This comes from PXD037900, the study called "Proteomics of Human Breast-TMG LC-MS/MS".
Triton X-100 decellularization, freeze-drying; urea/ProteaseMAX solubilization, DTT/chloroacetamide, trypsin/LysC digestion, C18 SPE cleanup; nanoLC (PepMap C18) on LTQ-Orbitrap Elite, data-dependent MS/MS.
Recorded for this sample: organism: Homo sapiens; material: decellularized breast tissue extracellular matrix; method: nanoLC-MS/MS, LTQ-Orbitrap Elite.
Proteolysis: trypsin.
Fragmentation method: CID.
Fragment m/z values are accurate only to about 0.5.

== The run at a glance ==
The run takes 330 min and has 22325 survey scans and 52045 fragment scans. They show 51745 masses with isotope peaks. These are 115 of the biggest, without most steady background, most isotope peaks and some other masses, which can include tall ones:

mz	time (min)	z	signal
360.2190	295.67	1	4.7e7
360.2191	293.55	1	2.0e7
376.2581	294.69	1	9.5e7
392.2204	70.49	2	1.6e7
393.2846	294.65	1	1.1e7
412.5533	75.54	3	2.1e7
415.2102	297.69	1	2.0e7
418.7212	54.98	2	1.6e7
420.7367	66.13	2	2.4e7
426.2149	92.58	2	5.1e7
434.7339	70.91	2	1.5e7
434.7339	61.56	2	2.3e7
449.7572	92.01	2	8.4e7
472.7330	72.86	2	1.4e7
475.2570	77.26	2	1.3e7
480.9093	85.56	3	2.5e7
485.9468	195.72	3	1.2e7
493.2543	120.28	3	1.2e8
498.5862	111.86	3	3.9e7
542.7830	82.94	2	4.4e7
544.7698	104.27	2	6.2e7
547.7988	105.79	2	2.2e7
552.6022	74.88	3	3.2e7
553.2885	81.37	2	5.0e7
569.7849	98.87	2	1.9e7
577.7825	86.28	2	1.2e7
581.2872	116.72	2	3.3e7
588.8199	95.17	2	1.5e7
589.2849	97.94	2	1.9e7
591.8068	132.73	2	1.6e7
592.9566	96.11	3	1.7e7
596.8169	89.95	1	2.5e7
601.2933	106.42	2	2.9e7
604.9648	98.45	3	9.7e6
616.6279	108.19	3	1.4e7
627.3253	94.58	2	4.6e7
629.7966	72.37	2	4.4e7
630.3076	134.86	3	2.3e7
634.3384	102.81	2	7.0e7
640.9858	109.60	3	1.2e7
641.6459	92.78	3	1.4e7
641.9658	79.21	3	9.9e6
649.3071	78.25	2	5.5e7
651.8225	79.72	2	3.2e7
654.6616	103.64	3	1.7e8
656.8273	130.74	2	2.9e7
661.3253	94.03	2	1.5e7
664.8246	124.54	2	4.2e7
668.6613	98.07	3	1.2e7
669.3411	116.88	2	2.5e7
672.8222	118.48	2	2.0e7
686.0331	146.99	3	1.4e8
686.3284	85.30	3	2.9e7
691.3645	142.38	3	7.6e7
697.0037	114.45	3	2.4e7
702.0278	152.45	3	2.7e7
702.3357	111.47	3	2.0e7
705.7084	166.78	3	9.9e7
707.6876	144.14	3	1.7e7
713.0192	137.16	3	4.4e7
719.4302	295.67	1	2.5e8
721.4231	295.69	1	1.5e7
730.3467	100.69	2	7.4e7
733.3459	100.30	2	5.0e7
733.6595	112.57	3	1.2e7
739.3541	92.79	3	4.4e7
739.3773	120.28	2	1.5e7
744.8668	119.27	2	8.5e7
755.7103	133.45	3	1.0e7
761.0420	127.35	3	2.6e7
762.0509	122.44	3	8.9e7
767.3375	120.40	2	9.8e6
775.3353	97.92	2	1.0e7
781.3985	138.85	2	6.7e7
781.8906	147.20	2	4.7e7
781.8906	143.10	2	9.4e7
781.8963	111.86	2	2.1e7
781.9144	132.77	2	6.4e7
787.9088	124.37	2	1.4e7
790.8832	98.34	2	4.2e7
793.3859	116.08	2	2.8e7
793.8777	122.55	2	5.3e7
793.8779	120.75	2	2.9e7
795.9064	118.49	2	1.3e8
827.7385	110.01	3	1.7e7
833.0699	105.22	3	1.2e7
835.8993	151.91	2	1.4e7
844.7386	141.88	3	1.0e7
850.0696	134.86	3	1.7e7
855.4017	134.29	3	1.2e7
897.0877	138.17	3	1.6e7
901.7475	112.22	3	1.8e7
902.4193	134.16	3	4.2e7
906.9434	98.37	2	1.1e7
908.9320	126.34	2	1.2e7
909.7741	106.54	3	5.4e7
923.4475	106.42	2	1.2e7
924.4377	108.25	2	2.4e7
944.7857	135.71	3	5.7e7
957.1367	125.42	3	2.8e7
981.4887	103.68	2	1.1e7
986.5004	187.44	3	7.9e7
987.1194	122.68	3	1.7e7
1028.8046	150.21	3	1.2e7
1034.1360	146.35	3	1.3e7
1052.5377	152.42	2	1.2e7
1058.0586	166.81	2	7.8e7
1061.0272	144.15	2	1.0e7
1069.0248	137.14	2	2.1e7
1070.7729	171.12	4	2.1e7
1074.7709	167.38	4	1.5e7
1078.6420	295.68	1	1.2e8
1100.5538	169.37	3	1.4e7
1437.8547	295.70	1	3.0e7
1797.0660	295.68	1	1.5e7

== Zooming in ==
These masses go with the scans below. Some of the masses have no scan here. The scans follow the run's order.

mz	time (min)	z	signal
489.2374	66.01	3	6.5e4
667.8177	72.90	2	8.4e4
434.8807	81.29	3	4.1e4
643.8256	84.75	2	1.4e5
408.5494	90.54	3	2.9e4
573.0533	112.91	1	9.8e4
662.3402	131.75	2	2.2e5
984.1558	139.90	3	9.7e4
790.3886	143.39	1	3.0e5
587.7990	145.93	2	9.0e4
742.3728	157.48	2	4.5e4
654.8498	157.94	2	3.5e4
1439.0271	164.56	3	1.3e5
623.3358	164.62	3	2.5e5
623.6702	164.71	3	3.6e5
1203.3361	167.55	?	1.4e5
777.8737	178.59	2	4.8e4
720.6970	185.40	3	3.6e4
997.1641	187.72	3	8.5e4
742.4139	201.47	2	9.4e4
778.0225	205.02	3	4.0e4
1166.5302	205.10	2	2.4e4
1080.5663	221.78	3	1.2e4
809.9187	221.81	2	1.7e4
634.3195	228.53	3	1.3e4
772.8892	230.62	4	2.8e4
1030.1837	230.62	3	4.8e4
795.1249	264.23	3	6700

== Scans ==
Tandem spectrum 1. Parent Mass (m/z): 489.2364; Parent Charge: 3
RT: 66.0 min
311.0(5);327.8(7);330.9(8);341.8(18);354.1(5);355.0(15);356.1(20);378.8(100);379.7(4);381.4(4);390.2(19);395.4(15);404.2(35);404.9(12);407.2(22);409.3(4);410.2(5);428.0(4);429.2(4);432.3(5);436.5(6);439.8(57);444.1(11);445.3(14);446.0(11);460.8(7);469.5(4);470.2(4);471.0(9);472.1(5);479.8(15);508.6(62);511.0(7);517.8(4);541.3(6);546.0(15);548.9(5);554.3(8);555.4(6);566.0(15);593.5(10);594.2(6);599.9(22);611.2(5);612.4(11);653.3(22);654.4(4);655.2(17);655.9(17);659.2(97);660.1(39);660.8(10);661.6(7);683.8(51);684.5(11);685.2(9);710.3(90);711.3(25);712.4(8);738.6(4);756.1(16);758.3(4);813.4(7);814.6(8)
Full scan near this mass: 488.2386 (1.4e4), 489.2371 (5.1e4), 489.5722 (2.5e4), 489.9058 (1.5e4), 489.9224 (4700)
First choice: VGDRGPAGPP[+15.9949]GGP[+15.9949]GDK (confidence 75%)
Annotation: b8^2 = 356.1, y8^2 = 378.8, b9^2 = 404.2, y9^2 = 407.2, b4 = 428.0, b10^2 = 460.8, b12-18^2 = 508.6, b12^2 = 517.8, y6 = 546.0, b7 = 653.3, b7 M+1 = 654.4, y14^2 = 655.2, y7 = 659.2, y7 M+1 = 660.1, y15^2 = 683.8, b8 = 710.3, b8 M+1 = 711.3, y8 = 756.1, y9 = 813.4

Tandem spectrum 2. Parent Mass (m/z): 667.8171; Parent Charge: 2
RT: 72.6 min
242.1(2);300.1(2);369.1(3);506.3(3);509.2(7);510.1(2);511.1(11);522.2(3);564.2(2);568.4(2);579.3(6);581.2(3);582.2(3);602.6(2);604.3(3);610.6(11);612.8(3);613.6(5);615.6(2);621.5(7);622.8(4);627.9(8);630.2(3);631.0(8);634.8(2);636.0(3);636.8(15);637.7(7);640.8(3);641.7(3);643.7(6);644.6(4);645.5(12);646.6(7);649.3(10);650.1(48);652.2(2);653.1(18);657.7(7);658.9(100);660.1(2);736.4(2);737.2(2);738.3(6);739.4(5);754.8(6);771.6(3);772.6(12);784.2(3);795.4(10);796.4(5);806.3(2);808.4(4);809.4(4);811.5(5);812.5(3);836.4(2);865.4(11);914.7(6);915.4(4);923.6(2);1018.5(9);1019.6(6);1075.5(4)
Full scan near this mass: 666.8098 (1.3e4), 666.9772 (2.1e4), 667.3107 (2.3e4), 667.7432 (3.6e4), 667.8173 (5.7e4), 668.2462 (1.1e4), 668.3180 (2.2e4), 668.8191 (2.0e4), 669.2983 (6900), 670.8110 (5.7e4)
First choice: GPSGPQGP[+15.9949]GGPP[+15.9949]GP[+15.9949]K (confidence 30%); alternatively GPSGP[+15.9949]QGP[+15.9949]GGPP[+15.9949]GPK (confidence 10%); alternatively GPSGPQGP[+15.9949]GGP[+15.9949]P[+15.9949]GPK (confidence 5%); alternatively GPSGP[+15.9949]QGP[+15.9949]GGPPGP[+15.9949]K (confidence 5%)
These differ only in where the modification sits.
Annotation for the first candidate: y3-17 = 300.1, b6-18 = 506.3, y5-18 = 509.2, y5-18 M+1 = 510.1, b7-17 = 564.2, b7 = 581.2, precursor-18^2 = 658.9, b10 = 808.4, y9 = 811.5, y9 M+1 = 812.5, b12 = 1018.5, b13 = 1075.5

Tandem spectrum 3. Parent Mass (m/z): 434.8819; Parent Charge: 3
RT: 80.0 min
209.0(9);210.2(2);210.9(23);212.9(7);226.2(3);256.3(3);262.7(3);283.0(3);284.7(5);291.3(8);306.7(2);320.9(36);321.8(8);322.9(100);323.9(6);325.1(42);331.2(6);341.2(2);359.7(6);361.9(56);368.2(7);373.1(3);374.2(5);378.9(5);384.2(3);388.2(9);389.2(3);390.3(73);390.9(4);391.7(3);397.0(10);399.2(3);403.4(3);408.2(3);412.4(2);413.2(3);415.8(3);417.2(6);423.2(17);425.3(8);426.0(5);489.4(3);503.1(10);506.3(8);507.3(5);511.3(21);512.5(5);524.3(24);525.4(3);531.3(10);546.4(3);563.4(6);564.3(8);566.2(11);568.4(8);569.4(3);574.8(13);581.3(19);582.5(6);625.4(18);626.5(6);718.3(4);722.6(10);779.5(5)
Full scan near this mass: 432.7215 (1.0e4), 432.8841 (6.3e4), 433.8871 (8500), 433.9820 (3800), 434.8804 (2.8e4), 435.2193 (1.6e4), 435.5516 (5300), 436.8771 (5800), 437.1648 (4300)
First choice: GPSGPQGPGGPP[+15.9949]GPK (confidence 35%)
Annotation: y2-18 = 226.2, b7^2 = 291.3, y8^2 = 361.9, y9^2 = 390.3, b10^2 = 397.0, y11^2 = 503.1, b6-18 = 506.3, y5 = 511.3, y5 M+1 = 512.5, b6 = 524.3, b6 M+1 = 525.4, y12^2 = 531.3, b7-17 = 564.3, y6 = 568.4, y6 M+1 = 569.4, y13^2 = 574.8, b7 = 581.3, y7 = 625.4, y7 M+1 = 626.5, y9 = 779.5

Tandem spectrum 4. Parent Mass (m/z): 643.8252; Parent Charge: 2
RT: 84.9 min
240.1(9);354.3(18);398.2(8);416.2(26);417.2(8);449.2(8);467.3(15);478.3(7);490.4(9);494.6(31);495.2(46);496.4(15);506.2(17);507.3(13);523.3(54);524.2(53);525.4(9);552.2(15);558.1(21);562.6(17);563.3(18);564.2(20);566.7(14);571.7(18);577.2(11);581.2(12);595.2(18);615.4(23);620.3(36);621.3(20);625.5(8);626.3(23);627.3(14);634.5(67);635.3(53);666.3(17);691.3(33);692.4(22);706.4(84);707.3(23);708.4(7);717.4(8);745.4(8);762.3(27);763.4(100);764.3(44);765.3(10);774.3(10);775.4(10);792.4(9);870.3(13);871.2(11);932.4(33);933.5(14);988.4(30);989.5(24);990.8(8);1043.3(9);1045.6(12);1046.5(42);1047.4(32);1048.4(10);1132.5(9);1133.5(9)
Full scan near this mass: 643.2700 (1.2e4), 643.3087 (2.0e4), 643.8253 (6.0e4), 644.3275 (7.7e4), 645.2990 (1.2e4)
First choice: GPSGPQGPGGPPGPK (confidence 99%)
Annotation: y4 = 398.2, y5-17 = 478.3, y11^2 = 494.6, y5 = 495.2, y5 M+1 = 496.4, b6-18 = 506.2, y12^2 = 523.3, y6 = 552.2, b7-17 = 564.2, y13^2 = 566.7, b7 = 581.2, y14^2 = 615.4, precursor-18^2 = 634.5, y8 = 706.4, y8 M+1 = 707.3, b9-18 = 717.4, y9-18 = 745.4, y9 = 763.4, y9 M+1 = 764.3, b10-18 = 774.3, b10 = 792.4, y11 = 988.4, y11 M+1 = 989.5, b13 = 1043.3, y12 = 1045.6, y13 = 1132.5

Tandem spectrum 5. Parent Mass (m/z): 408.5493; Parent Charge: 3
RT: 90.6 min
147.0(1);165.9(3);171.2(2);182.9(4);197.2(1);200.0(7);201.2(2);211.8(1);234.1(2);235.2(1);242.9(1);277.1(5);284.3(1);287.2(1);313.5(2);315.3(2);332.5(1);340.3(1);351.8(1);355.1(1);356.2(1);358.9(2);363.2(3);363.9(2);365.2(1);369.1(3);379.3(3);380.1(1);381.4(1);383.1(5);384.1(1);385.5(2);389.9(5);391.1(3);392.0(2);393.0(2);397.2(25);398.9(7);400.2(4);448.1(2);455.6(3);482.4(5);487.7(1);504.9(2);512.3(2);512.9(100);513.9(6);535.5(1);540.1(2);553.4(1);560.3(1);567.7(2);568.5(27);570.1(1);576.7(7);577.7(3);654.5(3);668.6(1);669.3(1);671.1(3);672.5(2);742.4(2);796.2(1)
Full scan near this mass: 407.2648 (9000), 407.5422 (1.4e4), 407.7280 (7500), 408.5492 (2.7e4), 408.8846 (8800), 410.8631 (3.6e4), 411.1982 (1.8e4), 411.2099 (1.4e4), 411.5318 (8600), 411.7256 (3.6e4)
First choice: AQDLQDAVVHK (confidence 99%)
Annotation: b2 = 200.0, y5^2 = 277.1, y3 = 383.1, y3 M+1 = 384.1, y7^2 = 398.9, y4 = 482.4, y9^2 = 512.9, y10-17^2 = 568.5, y10^2 = 576.7, b6 = 671.1

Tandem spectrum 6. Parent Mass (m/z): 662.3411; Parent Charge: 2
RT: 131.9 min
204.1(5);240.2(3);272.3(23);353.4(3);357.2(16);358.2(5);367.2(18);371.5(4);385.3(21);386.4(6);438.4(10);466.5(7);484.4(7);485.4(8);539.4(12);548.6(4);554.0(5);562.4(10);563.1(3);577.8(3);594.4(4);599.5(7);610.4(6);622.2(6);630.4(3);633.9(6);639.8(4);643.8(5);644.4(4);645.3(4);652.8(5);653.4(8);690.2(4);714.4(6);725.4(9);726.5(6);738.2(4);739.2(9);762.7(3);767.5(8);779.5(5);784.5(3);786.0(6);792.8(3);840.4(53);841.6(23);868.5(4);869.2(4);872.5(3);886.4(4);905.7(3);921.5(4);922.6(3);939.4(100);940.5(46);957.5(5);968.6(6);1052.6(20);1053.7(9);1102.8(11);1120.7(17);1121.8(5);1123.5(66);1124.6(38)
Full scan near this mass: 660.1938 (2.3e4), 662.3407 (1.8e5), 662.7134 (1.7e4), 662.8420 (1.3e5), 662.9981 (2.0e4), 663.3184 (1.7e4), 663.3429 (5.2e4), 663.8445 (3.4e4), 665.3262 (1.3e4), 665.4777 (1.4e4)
First choice: TVAIVDDATAYGK (confidence 99%)
Annotation: y2 = 204.1, b3 = 272.3, a4 = 357.2, y3 or b4-18 = 367.2, b4 = 385.3, b4 M+1 = 386.4, y4 = 438.4, b5 = 484.4, y5 = 539.4, y11^2 = 562.4, b6 = 599.5, y6 = 610.4, precursor-18^2 = 653.4, b7 = 714.4, y7 = 725.4, b8-18 = 767.5, y8 = 840.4, y8 M+1 = 841.6, b9-18 = 868.5, b9 = 886.4, y9-18 = 921.5, y9 = 939.4, y9 M+1 = 940.5, b10 = 957.5, y10 = 1052.6, y10 M+1 = 1053.7, b11 = 1120.7, b11 M+1 = 1121.8, y11 = 1123.5, y11 M+1 = 1124.6

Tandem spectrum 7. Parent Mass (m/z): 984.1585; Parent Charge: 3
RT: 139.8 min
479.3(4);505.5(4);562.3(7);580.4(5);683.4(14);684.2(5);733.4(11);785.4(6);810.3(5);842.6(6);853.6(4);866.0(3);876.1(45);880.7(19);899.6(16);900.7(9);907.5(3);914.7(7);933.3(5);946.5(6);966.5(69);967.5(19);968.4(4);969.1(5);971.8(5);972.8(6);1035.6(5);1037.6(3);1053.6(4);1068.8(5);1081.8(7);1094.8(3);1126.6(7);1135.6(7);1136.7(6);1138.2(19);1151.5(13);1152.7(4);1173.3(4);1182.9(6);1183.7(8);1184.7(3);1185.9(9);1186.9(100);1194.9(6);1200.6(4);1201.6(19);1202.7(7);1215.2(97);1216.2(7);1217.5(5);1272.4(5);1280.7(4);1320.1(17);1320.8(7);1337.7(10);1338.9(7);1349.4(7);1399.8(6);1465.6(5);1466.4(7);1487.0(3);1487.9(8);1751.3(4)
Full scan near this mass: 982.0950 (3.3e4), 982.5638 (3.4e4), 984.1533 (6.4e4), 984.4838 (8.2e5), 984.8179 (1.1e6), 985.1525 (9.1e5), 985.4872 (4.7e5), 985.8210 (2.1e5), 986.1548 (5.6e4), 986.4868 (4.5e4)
First choice: GPTGPIGPP[+15.9949]GPAGQP[+15.9949]GDKGEGGAP[+15.9949]GLP[+15.9949]GIAGPR (confidence 35%)
Annotation: b7-18 = 562.3, b7 = 580.4, y7 = 683.4, y7 M+1 = 684.2, y16^2 = 733.4, y9 = 853.6, y19^2 = 876.1, y10 = 966.5, y10 M+1 = 967.5, y11 = 1037.6, y12 = 1094.8, y13 = 1151.5, y13 M+1 = 1152.7, b14-17 = 1183.7, b14-17 M+1 = 1184.7, y26^2 = 1185.9, b14 = 1200.6, y14 = 1280.7, y29^2 = 1320.1, y15 = 1337.7, y16 = 1465.6

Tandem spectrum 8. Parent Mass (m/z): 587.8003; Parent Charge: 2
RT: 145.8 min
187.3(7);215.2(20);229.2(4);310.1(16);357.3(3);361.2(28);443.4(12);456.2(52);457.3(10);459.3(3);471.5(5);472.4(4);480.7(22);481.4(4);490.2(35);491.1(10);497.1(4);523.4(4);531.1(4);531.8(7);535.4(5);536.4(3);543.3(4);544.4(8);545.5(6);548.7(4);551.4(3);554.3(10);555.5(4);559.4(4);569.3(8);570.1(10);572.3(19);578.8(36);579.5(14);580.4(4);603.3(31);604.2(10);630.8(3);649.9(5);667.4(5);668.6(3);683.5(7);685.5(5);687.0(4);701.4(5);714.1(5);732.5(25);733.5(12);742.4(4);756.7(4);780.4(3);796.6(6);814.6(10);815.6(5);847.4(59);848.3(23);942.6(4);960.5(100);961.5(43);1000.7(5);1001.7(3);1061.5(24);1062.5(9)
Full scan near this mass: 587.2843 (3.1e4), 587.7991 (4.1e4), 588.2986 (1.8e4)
First choice: ITLDELEGER (confidence 99%)
Annotation: a2 = 187.3, b2 = 215.2, b3-18 = 310.1, y3 = 361.2, b4 = 443.4, y8^2 = 480.7, y4 = 490.2, y4 M+1 = 491.1, a5 = 544.4, b5-18 = 554.3, b5 = 572.3, precursor-18^2 = 578.8, y5 = 603.3, y5 M+1 = 604.2, b6-18 = 667.4, b6 = 685.5, y6 = 732.5, y6 M+1 = 733.5, b7-18 = 796.6, b7 = 814.6, b7 M+1 = 815.6, y7 = 847.4, y7 M+1 = 848.3, y8-18 = 942.6, y8 = 960.5, y8 M+1 = 961.5, y9 = 1061.5, y9 M+1 = 1062.5

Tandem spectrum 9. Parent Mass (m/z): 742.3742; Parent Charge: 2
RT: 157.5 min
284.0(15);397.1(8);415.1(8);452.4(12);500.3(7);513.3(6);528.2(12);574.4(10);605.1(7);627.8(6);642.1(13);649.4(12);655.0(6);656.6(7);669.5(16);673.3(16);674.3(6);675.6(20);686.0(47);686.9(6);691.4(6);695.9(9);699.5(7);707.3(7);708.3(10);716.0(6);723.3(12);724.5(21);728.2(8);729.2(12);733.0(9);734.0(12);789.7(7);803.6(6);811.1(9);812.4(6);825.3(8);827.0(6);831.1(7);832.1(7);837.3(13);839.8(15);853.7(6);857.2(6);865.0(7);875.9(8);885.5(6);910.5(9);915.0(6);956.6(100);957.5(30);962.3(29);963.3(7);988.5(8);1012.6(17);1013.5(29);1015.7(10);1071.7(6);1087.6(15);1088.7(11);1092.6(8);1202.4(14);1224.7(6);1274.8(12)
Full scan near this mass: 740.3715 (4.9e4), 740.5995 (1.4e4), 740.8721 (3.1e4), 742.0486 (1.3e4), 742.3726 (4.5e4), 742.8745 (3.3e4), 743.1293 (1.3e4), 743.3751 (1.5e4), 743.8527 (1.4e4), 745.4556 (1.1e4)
First choice: LPADMPADVANEIK (confidence 99%)
Annotation: b4 = 397.1, a5 = 500.3, b5 = 528.2, y5 = 574.4, y6 = 673.3, y6 M+1 = 674.3, y13^2 = 686.0, b9 = 910.5, y9 = 956.6, y9 M+1 = 957.5, y10 = 1087.6, y10 M+1 = 1088.7, y11 = 1202.4, b12 = 1224.7

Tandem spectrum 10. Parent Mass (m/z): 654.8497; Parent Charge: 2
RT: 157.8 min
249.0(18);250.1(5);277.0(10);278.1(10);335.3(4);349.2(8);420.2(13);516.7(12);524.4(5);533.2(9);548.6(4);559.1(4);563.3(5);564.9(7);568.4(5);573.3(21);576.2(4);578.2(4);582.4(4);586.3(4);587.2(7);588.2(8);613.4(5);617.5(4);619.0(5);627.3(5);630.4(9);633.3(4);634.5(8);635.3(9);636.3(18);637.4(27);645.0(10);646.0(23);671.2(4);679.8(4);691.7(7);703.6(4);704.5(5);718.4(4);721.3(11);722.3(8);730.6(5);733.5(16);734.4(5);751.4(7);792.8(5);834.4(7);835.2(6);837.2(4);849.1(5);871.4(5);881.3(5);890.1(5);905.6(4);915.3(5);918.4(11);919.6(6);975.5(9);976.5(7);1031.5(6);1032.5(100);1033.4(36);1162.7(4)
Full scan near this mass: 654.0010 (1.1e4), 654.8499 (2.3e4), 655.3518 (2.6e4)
First choice: YLGGGQSLLAAMK (confidence 99%)
Annotation: a2 = 249.0, b2 = 277.0, y3 = 349.2, y4 = 420.2, y11^2 = 516.7, y5 = 533.2, b6-17 = 559.1, y12^2 = 573.3, b6 = 576.2, a7 = 635.3, precursor-18^2 = 646.0, y7 = 733.5, y7 M+1 = 734.4, b9-18 = 871.4, y9 = 918.4, y9 M+1 = 919.6, y10 = 975.5, y10 M+1 = 976.5, b11 = 1031.5, y11 = 1032.5, y11 M+1 = 1033.4, b12 = 1162.7

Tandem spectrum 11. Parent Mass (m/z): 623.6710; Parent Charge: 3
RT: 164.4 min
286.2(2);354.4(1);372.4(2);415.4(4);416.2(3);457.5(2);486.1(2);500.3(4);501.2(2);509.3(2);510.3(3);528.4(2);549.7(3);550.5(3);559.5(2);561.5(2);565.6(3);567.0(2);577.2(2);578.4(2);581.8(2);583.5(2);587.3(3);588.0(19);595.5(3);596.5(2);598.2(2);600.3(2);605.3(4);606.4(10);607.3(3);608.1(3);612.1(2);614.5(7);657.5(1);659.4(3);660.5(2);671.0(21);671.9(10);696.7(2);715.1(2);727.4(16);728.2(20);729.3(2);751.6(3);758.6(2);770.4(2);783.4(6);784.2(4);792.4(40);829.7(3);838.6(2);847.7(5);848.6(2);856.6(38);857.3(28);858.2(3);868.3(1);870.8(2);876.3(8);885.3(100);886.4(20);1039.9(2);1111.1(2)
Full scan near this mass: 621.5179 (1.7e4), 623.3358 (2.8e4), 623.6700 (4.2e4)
First choice: VGEEIEIVGIAVDGDKPK at M+1 (confidence 99%)
Annotation: b3 = 286.2, y3 = 372.4, b5-18 = 510.3, y11^2 = 549.7, y12^2 = 606.4, y6 = 659.4, y13^2 = 671.0, y14^2 = 727.4, y7 = 758.6, y15^2 = 792.4, y16^2 = 856.6, y17^2 = 885.3

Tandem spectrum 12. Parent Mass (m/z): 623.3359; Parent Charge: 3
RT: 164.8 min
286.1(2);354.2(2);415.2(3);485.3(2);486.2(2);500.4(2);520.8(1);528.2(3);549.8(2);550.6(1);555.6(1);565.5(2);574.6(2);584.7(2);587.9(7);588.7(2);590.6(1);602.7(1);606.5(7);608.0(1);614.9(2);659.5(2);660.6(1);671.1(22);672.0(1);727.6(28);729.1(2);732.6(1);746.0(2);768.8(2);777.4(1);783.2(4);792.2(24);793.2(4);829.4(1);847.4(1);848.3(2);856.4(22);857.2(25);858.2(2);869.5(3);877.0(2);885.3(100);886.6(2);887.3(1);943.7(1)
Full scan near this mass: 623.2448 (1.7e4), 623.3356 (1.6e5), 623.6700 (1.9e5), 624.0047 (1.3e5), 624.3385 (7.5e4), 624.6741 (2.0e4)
First choice: VGEEIEIVGIAVDGDKPK (confidence 99%)
Annotation: b3 = 286.1, b4 = 415.2, y10^2 = 500.4, b5 = 528.2, y11^2 = 549.8, y12^2 = 606.5, y13^2 = 671.1, y14^2 = 727.6, y15^2 = 792.2, y16^2 = 856.4, b8 = 869.5, y17^2 = 885.3

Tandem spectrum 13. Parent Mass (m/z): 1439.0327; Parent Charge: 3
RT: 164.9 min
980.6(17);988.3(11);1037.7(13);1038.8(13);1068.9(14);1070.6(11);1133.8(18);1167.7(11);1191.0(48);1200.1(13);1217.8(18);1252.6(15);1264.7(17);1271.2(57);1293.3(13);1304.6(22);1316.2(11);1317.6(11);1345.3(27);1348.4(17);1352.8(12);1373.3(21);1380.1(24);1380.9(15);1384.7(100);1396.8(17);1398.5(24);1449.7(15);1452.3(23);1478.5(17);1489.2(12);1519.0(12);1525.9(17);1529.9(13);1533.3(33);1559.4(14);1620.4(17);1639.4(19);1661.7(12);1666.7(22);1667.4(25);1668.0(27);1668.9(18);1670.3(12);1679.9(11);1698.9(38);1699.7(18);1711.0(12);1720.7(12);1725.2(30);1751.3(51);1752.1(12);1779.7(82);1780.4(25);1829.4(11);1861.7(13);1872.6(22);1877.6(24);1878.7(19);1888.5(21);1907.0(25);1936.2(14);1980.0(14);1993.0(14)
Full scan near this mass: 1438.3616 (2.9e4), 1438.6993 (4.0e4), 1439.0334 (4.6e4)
First choice: not identified

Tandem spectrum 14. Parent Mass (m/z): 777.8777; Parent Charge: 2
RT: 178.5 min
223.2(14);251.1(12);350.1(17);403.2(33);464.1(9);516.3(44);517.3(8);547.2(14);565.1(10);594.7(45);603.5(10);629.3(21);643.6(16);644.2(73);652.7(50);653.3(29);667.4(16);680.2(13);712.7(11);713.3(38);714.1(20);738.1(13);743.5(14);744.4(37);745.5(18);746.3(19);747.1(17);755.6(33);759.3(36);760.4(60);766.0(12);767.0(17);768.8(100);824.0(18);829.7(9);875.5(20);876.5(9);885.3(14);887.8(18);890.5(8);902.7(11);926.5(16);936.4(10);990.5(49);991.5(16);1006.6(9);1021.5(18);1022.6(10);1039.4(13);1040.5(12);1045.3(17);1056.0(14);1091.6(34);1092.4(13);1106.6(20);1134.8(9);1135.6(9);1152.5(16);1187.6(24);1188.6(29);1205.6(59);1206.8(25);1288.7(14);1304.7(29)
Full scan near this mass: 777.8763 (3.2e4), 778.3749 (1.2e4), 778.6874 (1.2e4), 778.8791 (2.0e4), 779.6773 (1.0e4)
First choice: SYVNTDMDIILDR (confidence 99%)
Annotation: a2 = 223.2, b2 = 251.1, b3 = 350.1, y3 = 403.2, b4 = 464.1, y4 = 516.3, y4 M+1 = 517.3, b5-18 = 547.2, b5 = 565.1, y10^2 = 603.5, y5 = 629.3, y11^2 = 652.7, b6 = 680.2, y6 = 744.4, y6 M+1 = 745.5, precursor-18^2 = 768.8, y7 = 875.5, y7 M+1 = 876.5, b8 = 926.5, y8 = 990.5, y8 M+1 = 991.5, b9-18 = 1021.5, b9-18 M+1 = 1022.6, b9 = 1039.4, y9 = 1091.6, y9 M+1 = 1092.4, b10 = 1152.5, y10-17 = 1188.6, y10 = 1205.6, y10 M+1 = 1206.8, y11 = 1304.7

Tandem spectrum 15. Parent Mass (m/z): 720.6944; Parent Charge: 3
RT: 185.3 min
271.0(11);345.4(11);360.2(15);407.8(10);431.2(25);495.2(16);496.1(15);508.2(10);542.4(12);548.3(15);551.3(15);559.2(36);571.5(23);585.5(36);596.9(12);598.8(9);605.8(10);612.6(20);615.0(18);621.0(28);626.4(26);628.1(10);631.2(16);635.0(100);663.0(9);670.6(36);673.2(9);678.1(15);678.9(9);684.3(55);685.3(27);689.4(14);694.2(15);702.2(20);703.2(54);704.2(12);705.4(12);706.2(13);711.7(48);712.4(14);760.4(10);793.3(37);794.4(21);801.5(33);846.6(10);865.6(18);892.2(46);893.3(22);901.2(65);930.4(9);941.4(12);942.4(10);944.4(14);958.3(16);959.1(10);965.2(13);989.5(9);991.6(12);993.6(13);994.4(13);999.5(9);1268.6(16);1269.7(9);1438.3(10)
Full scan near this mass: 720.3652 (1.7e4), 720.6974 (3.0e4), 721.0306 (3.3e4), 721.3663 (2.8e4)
First choice: DYNEALVHQVVVAYQANAR (confidence 99%)
Annotation: y3 = 360.2, y4 = 431.2, y5 = 559.2, b10^2 = 585.5, y17^3 = 628.1, b11^2 = 635.0, y12^2 or a6 = 678.1, b12^2 = 684.3, b6 = 706.2, y7 = 793.3, y7 M+1 = 794.4, b14^2 = 801.5, b15^2 = 865.6, y8 = 892.2, y8 M+1 = 893.3, b16^2 = 901.2, y17^2 = 941.4, b17^2 = 958.3, y9 = 991.6, b18^2 = 993.6, b11 = 1268.6, b11 M+1 = 1269.7

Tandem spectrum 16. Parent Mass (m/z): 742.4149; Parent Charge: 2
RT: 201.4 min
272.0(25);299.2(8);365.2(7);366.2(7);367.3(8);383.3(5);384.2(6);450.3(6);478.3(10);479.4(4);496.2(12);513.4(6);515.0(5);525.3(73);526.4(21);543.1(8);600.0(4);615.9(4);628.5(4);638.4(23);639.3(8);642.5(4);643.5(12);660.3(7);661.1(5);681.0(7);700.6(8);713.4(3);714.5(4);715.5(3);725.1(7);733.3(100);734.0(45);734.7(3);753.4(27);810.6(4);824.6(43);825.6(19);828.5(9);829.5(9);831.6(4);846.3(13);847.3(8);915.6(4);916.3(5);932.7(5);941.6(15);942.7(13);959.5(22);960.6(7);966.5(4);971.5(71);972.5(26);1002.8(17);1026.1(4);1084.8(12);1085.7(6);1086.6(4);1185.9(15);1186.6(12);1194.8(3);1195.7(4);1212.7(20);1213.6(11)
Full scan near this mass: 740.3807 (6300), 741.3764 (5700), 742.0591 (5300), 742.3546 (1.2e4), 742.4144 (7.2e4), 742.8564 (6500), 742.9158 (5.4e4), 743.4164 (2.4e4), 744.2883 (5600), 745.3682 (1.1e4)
First choice: QGITLFADLPGVPR (confidence 99%)
Annotation: y2 = 272.0, b3 = 299.2, b4-17 = 383.3, b5-17 = 496.2, b5 = 513.4, y5 = 525.3, y5 M+1 = 526.4, y10^2 = 543.1, y6 = 638.4, y6 M+1 = 639.3, b6-18 = 642.5, b6 = 660.3, b7-18 = 713.4, b7-17 = 714.5, precursor-18^2 = 733.3, y7 = 753.4, y8 = 824.6, y8 M+1 = 825.6, b8-18 = 828.5, b8-17 = 829.5, b8 = 846.3, b8 M+1 = 847.3, b9-18 = 941.6, b9 = 959.5, b9 M+1 = 960.6, y9 = 971.5, y9 M+1 = 972.5, y10 = 1084.8, y10 M+1 = 1085.7, y11 = 1185.9, b12-17 = 1195.7, b12 = 1212.7, b12 M+1 = 1213.6

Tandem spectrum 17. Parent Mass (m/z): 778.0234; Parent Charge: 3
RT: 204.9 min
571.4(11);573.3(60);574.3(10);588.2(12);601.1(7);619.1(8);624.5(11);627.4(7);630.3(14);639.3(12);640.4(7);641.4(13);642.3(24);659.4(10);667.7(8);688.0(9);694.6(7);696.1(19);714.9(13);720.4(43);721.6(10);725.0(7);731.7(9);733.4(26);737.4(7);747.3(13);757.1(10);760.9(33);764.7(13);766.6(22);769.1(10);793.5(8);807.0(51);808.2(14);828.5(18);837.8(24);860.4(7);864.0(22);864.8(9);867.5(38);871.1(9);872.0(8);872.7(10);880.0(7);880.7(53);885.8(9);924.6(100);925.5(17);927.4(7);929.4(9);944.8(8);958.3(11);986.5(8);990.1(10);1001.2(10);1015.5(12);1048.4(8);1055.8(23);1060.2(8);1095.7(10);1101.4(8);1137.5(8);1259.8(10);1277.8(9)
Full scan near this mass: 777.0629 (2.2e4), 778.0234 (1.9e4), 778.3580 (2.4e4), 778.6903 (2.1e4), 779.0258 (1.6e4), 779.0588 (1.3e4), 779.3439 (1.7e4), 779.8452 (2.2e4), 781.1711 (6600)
First choice: ATIGNMAPEYGATMGFFPVDDK (confidence 90%)
Annotation: y5 = 573.3, y5 M+1 = 574.3, b6 = 588.2, b13^2 = 639.3, b7-18 = 641.4, b7-17 = 642.3, b7 = 659.4, y6 = 720.4, b15^2 = 733.4, b16^2 = 807.0, y15^2 = 837.8, y7 = 867.5, b17^2 = 880.7, y8 = 924.6, y8 M+1 = 925.5, b10 = 1048.4, b13 = 1277.8

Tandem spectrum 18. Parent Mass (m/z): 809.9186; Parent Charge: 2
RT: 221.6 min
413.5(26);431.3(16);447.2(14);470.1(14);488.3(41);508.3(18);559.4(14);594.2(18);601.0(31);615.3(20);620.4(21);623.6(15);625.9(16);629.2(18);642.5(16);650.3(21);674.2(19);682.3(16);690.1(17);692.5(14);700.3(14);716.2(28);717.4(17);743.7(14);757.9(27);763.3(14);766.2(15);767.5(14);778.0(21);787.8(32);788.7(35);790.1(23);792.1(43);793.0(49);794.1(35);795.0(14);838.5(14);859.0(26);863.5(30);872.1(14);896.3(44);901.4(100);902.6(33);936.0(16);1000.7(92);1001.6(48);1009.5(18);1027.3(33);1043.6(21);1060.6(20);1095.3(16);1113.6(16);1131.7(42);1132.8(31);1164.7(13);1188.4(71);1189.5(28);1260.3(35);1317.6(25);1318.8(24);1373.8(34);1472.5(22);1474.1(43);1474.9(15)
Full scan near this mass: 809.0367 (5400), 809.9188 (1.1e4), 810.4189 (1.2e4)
First choice: STIEGMVNDIAEIVK (confidence 99%)
Annotation: b4-18 = 413.5, b4 = 431.3, b5 or y4 = 488.3, y5 = 559.4, b7-18 = 700.3, y13^2 = 716.2, y7 = 787.8, y8 = 901.4, y8 M+1 = 902.6, y9 = 1000.7, y9 M+1 = 1001.6, b10-17 = 1043.6, b10 = 1060.6, b11-18 or y10-18 = 1113.6, y10 = 1131.7, y10 M+1 = 1132.8, y11 = 1188.4, y11 M+1 = 1189.5, y12 = 1317.6, b13 = 1373.8

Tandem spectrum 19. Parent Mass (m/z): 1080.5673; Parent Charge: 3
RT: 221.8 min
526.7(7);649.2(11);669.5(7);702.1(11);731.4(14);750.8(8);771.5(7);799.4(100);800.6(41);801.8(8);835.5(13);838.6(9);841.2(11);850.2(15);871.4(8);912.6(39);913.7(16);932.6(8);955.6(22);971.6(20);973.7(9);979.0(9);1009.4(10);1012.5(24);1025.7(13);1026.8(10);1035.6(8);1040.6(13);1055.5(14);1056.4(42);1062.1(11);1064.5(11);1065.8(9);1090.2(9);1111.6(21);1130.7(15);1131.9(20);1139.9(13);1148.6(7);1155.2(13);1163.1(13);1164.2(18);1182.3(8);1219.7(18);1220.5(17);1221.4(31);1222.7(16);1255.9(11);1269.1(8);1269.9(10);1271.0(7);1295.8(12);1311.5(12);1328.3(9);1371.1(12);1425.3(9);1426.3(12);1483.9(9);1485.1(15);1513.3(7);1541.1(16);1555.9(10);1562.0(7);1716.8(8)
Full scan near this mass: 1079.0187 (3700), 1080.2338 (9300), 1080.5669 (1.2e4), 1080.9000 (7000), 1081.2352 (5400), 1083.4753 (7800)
First choice: EKDPQEFGVVSIGAIQGGSAENIIPDSVLLR at M+1 (confidence 90%)
Annotation: y7 = 799.4, y7 M+1 = 800.6, b16-18^2 = 841.2, b16^2 = 850.2, y8 = 912.6, y8 M+1 = 913.7, y19^2 = 955.6, b9-18 or y20^2 = 1012.5, y9 = 1025.7, y9 M+1 = 1026.8, y21^2 = 1055.5, b10-18 = 1111.6, y10 = 1139.9, b23^2 = 1164.2, b25^2 = 1269.1, y14 = 1483.9, y15 = 1541.1

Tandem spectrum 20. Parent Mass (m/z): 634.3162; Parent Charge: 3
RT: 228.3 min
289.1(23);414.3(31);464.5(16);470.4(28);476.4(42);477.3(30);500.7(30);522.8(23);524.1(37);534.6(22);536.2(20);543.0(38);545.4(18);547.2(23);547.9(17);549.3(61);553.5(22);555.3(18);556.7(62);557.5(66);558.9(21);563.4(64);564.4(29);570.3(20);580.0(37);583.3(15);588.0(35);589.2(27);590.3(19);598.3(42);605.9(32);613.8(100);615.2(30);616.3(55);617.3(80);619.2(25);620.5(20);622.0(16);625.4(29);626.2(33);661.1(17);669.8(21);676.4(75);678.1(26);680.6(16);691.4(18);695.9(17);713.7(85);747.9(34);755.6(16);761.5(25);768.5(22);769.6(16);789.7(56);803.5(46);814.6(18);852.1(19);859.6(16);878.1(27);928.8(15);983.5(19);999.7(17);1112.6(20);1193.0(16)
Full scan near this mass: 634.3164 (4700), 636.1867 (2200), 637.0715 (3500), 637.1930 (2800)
First choice: HMGWTEAADLIISSIEK (confidence 80%)
Annotation: y4 = 476.4, b10-18^2 = 547.9, b10^2 = 556.7, y5 = 563.4, y5 M+1 = 564.4, b11^2 = 613.8, b12-18^2 = 661.1, b12^2 = 669.8, y6 = 676.4, b13^2 = 713.7, y7 = 789.7, b16^2 = 878.1, b9 or y9-18 = 999.7, b10 = 1112.6

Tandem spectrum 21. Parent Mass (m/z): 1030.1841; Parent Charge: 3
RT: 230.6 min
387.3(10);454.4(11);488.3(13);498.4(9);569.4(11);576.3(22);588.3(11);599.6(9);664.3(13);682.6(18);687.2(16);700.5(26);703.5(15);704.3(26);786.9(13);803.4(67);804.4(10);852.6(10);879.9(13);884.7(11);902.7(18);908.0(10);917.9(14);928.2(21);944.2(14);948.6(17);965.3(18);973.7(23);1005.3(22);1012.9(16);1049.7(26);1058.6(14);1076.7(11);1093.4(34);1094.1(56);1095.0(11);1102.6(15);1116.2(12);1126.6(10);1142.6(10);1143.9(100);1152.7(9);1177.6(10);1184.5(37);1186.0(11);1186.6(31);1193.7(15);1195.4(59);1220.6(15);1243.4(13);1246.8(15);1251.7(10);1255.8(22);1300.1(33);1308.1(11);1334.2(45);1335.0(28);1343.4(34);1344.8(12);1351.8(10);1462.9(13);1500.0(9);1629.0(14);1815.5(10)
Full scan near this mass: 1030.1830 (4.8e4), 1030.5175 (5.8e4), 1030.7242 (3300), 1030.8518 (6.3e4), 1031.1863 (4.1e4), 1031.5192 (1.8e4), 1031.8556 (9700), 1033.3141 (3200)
First choice: EAATTLIGQGVDVLMQNTDSAAVVQTAQEK (confidence 90%)
Annotation: y3-17 = 387.3, b6-18 = 569.4, y5 = 576.3, b7 = 700.5, y6 = 704.3, y7 = 803.4, y7 M+1 = 804.4, y8 = 902.7, y17^2 = 917.9, y9 = 973.7, b21-18^2 = 1049.7, b21^2 = 1058.6, b22^2 = 1094.1, y21^2 = 1102.6, b23^2 = 1143.9, b24-18^2 = 1184.5, y23^2 = 1195.4, y12 = 1246.8, y24^2 = 1251.7, b13 = 1255.8, b26^2 or y25^2 = 1308.1, b27-18^2 = 1334.2, b27^2 = 1343.4, b14-17 = 1351.8, b29-18^2 = 1462.9, b15 = 1500.0

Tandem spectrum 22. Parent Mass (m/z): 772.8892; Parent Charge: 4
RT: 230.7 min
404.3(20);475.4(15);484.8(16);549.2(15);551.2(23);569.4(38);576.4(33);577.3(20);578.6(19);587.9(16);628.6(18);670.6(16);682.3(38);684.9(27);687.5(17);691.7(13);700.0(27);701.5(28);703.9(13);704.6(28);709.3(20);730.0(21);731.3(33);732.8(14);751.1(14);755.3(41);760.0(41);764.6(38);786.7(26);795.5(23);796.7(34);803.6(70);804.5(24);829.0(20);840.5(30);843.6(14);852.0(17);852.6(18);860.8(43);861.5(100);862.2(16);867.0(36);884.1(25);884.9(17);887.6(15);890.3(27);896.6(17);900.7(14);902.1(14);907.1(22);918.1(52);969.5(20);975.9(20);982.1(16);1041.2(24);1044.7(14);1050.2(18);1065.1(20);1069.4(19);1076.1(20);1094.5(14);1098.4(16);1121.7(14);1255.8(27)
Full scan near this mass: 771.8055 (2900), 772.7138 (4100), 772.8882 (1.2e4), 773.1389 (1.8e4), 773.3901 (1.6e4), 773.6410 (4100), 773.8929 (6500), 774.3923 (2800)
Same neutral mass as scan 21, at another charge and at about the same time. Recurring here: that scan's b13, y5, y6 and y7.
First choice: EAATTLIGQGVDVLMQNTDSAAVVQTAQEK (confidence 90%)
Annotation: y3 = 404.3, y4 = 475.4, b6-18 = 569.4, y5 = 576.4, y6-17 = 687.5, y6 = 704.6, y15^2 = 795.5, y7 = 803.6, y7 M+1 = 804.5, y16^2 = 860.8, y10 = 1044.7, b13 = 1255.8

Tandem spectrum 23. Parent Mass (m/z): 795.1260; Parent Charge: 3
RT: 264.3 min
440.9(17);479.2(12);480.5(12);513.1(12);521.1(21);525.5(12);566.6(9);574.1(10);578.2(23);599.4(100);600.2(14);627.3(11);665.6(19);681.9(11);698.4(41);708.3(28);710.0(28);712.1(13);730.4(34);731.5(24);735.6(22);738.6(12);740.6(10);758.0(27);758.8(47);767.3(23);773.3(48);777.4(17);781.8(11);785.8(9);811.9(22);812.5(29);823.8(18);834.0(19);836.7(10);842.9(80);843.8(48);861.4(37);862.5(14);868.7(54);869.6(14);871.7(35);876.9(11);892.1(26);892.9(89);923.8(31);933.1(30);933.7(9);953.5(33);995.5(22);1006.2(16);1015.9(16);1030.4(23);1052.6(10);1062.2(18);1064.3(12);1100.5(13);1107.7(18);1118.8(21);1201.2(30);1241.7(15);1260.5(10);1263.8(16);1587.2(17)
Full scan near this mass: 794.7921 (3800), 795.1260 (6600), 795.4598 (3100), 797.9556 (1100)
First choice: VAALETYIGLVEVGVGLVPAGGGLK at M+1 (confidence 90%)
Annotation: y12^2 = 513.1, y7 = 599.4, y7 M+1 = 600.2, y8 = 698.4, b14^2 = 708.3, b7-18 = 730.4, b15^2 = 758.0, b17-18^2 = 834.0, b17^2 = 842.9, b8 = 861.4, b8 M+1 = 862.5, y10 = 868.7, y10 M+1 = 869.6, b18^2 = 892.9, b23^2 or y22-18^2 = 1062.2, b24^2 = 1118.8, b12-18 = 1241.7

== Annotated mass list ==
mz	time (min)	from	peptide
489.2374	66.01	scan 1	VGDRGPAGPP[+15.9949]GGP[+15.9949]GDK (uncertain)
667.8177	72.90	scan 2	GPSGPQGP[+15.9949]GGPP[+15.9949]GP[+15.9949]K (only a guess)
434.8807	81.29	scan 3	GPSGPQGPGGPP[+15.9949]GPK (only a guess)
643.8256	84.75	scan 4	GPSGPQGPGGPPGPK
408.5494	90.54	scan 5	AQDLQDAVVHK
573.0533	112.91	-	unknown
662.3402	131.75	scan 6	TVAIVDDATAYGK
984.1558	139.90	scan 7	GPTGPIGPP[+15.9949]GPAGQP[+15.9949]GDKGEGGAP[+15.9949]GLP[+15.9949]GIAGPR (only a guess)
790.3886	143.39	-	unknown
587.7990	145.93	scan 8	ITLDELEGER
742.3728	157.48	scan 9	LPADMPADVANEIK
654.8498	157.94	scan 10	YLGGGQSLLAAMK
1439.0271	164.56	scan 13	unknown
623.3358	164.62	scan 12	VGEEIEIVGIAVDGDKPK
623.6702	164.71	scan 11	VGEEIEIVGIAVDGDKPK at M+1
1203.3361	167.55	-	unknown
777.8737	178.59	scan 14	SYVNTDMDIILDR
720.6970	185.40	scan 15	DYNEALVHQVVVAYQANAR
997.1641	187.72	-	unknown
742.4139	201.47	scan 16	QGITLFADLPGVPR
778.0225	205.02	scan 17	ATIGNMAPEYGATMGFFPVDDK
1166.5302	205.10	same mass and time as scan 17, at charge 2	ATIGNMAPEYGATMGFFPVDDK
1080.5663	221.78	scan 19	EKDPQEFGVVSIGAIQGGSAENIIPDSVLLR at M+1
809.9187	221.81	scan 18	STIEGMVNDIAEIVK
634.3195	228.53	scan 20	HMGWTEAADLIISSIEK (uncertain)
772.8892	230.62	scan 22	EAATTLIGQGVDVLMQNTDSAAVVQTAQEK
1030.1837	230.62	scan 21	EAATTLIGQGVDVLMQNTDSAAVVQTAQEK
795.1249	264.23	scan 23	VAALETYIGLVEVGVGLVPAGGGLK at M+1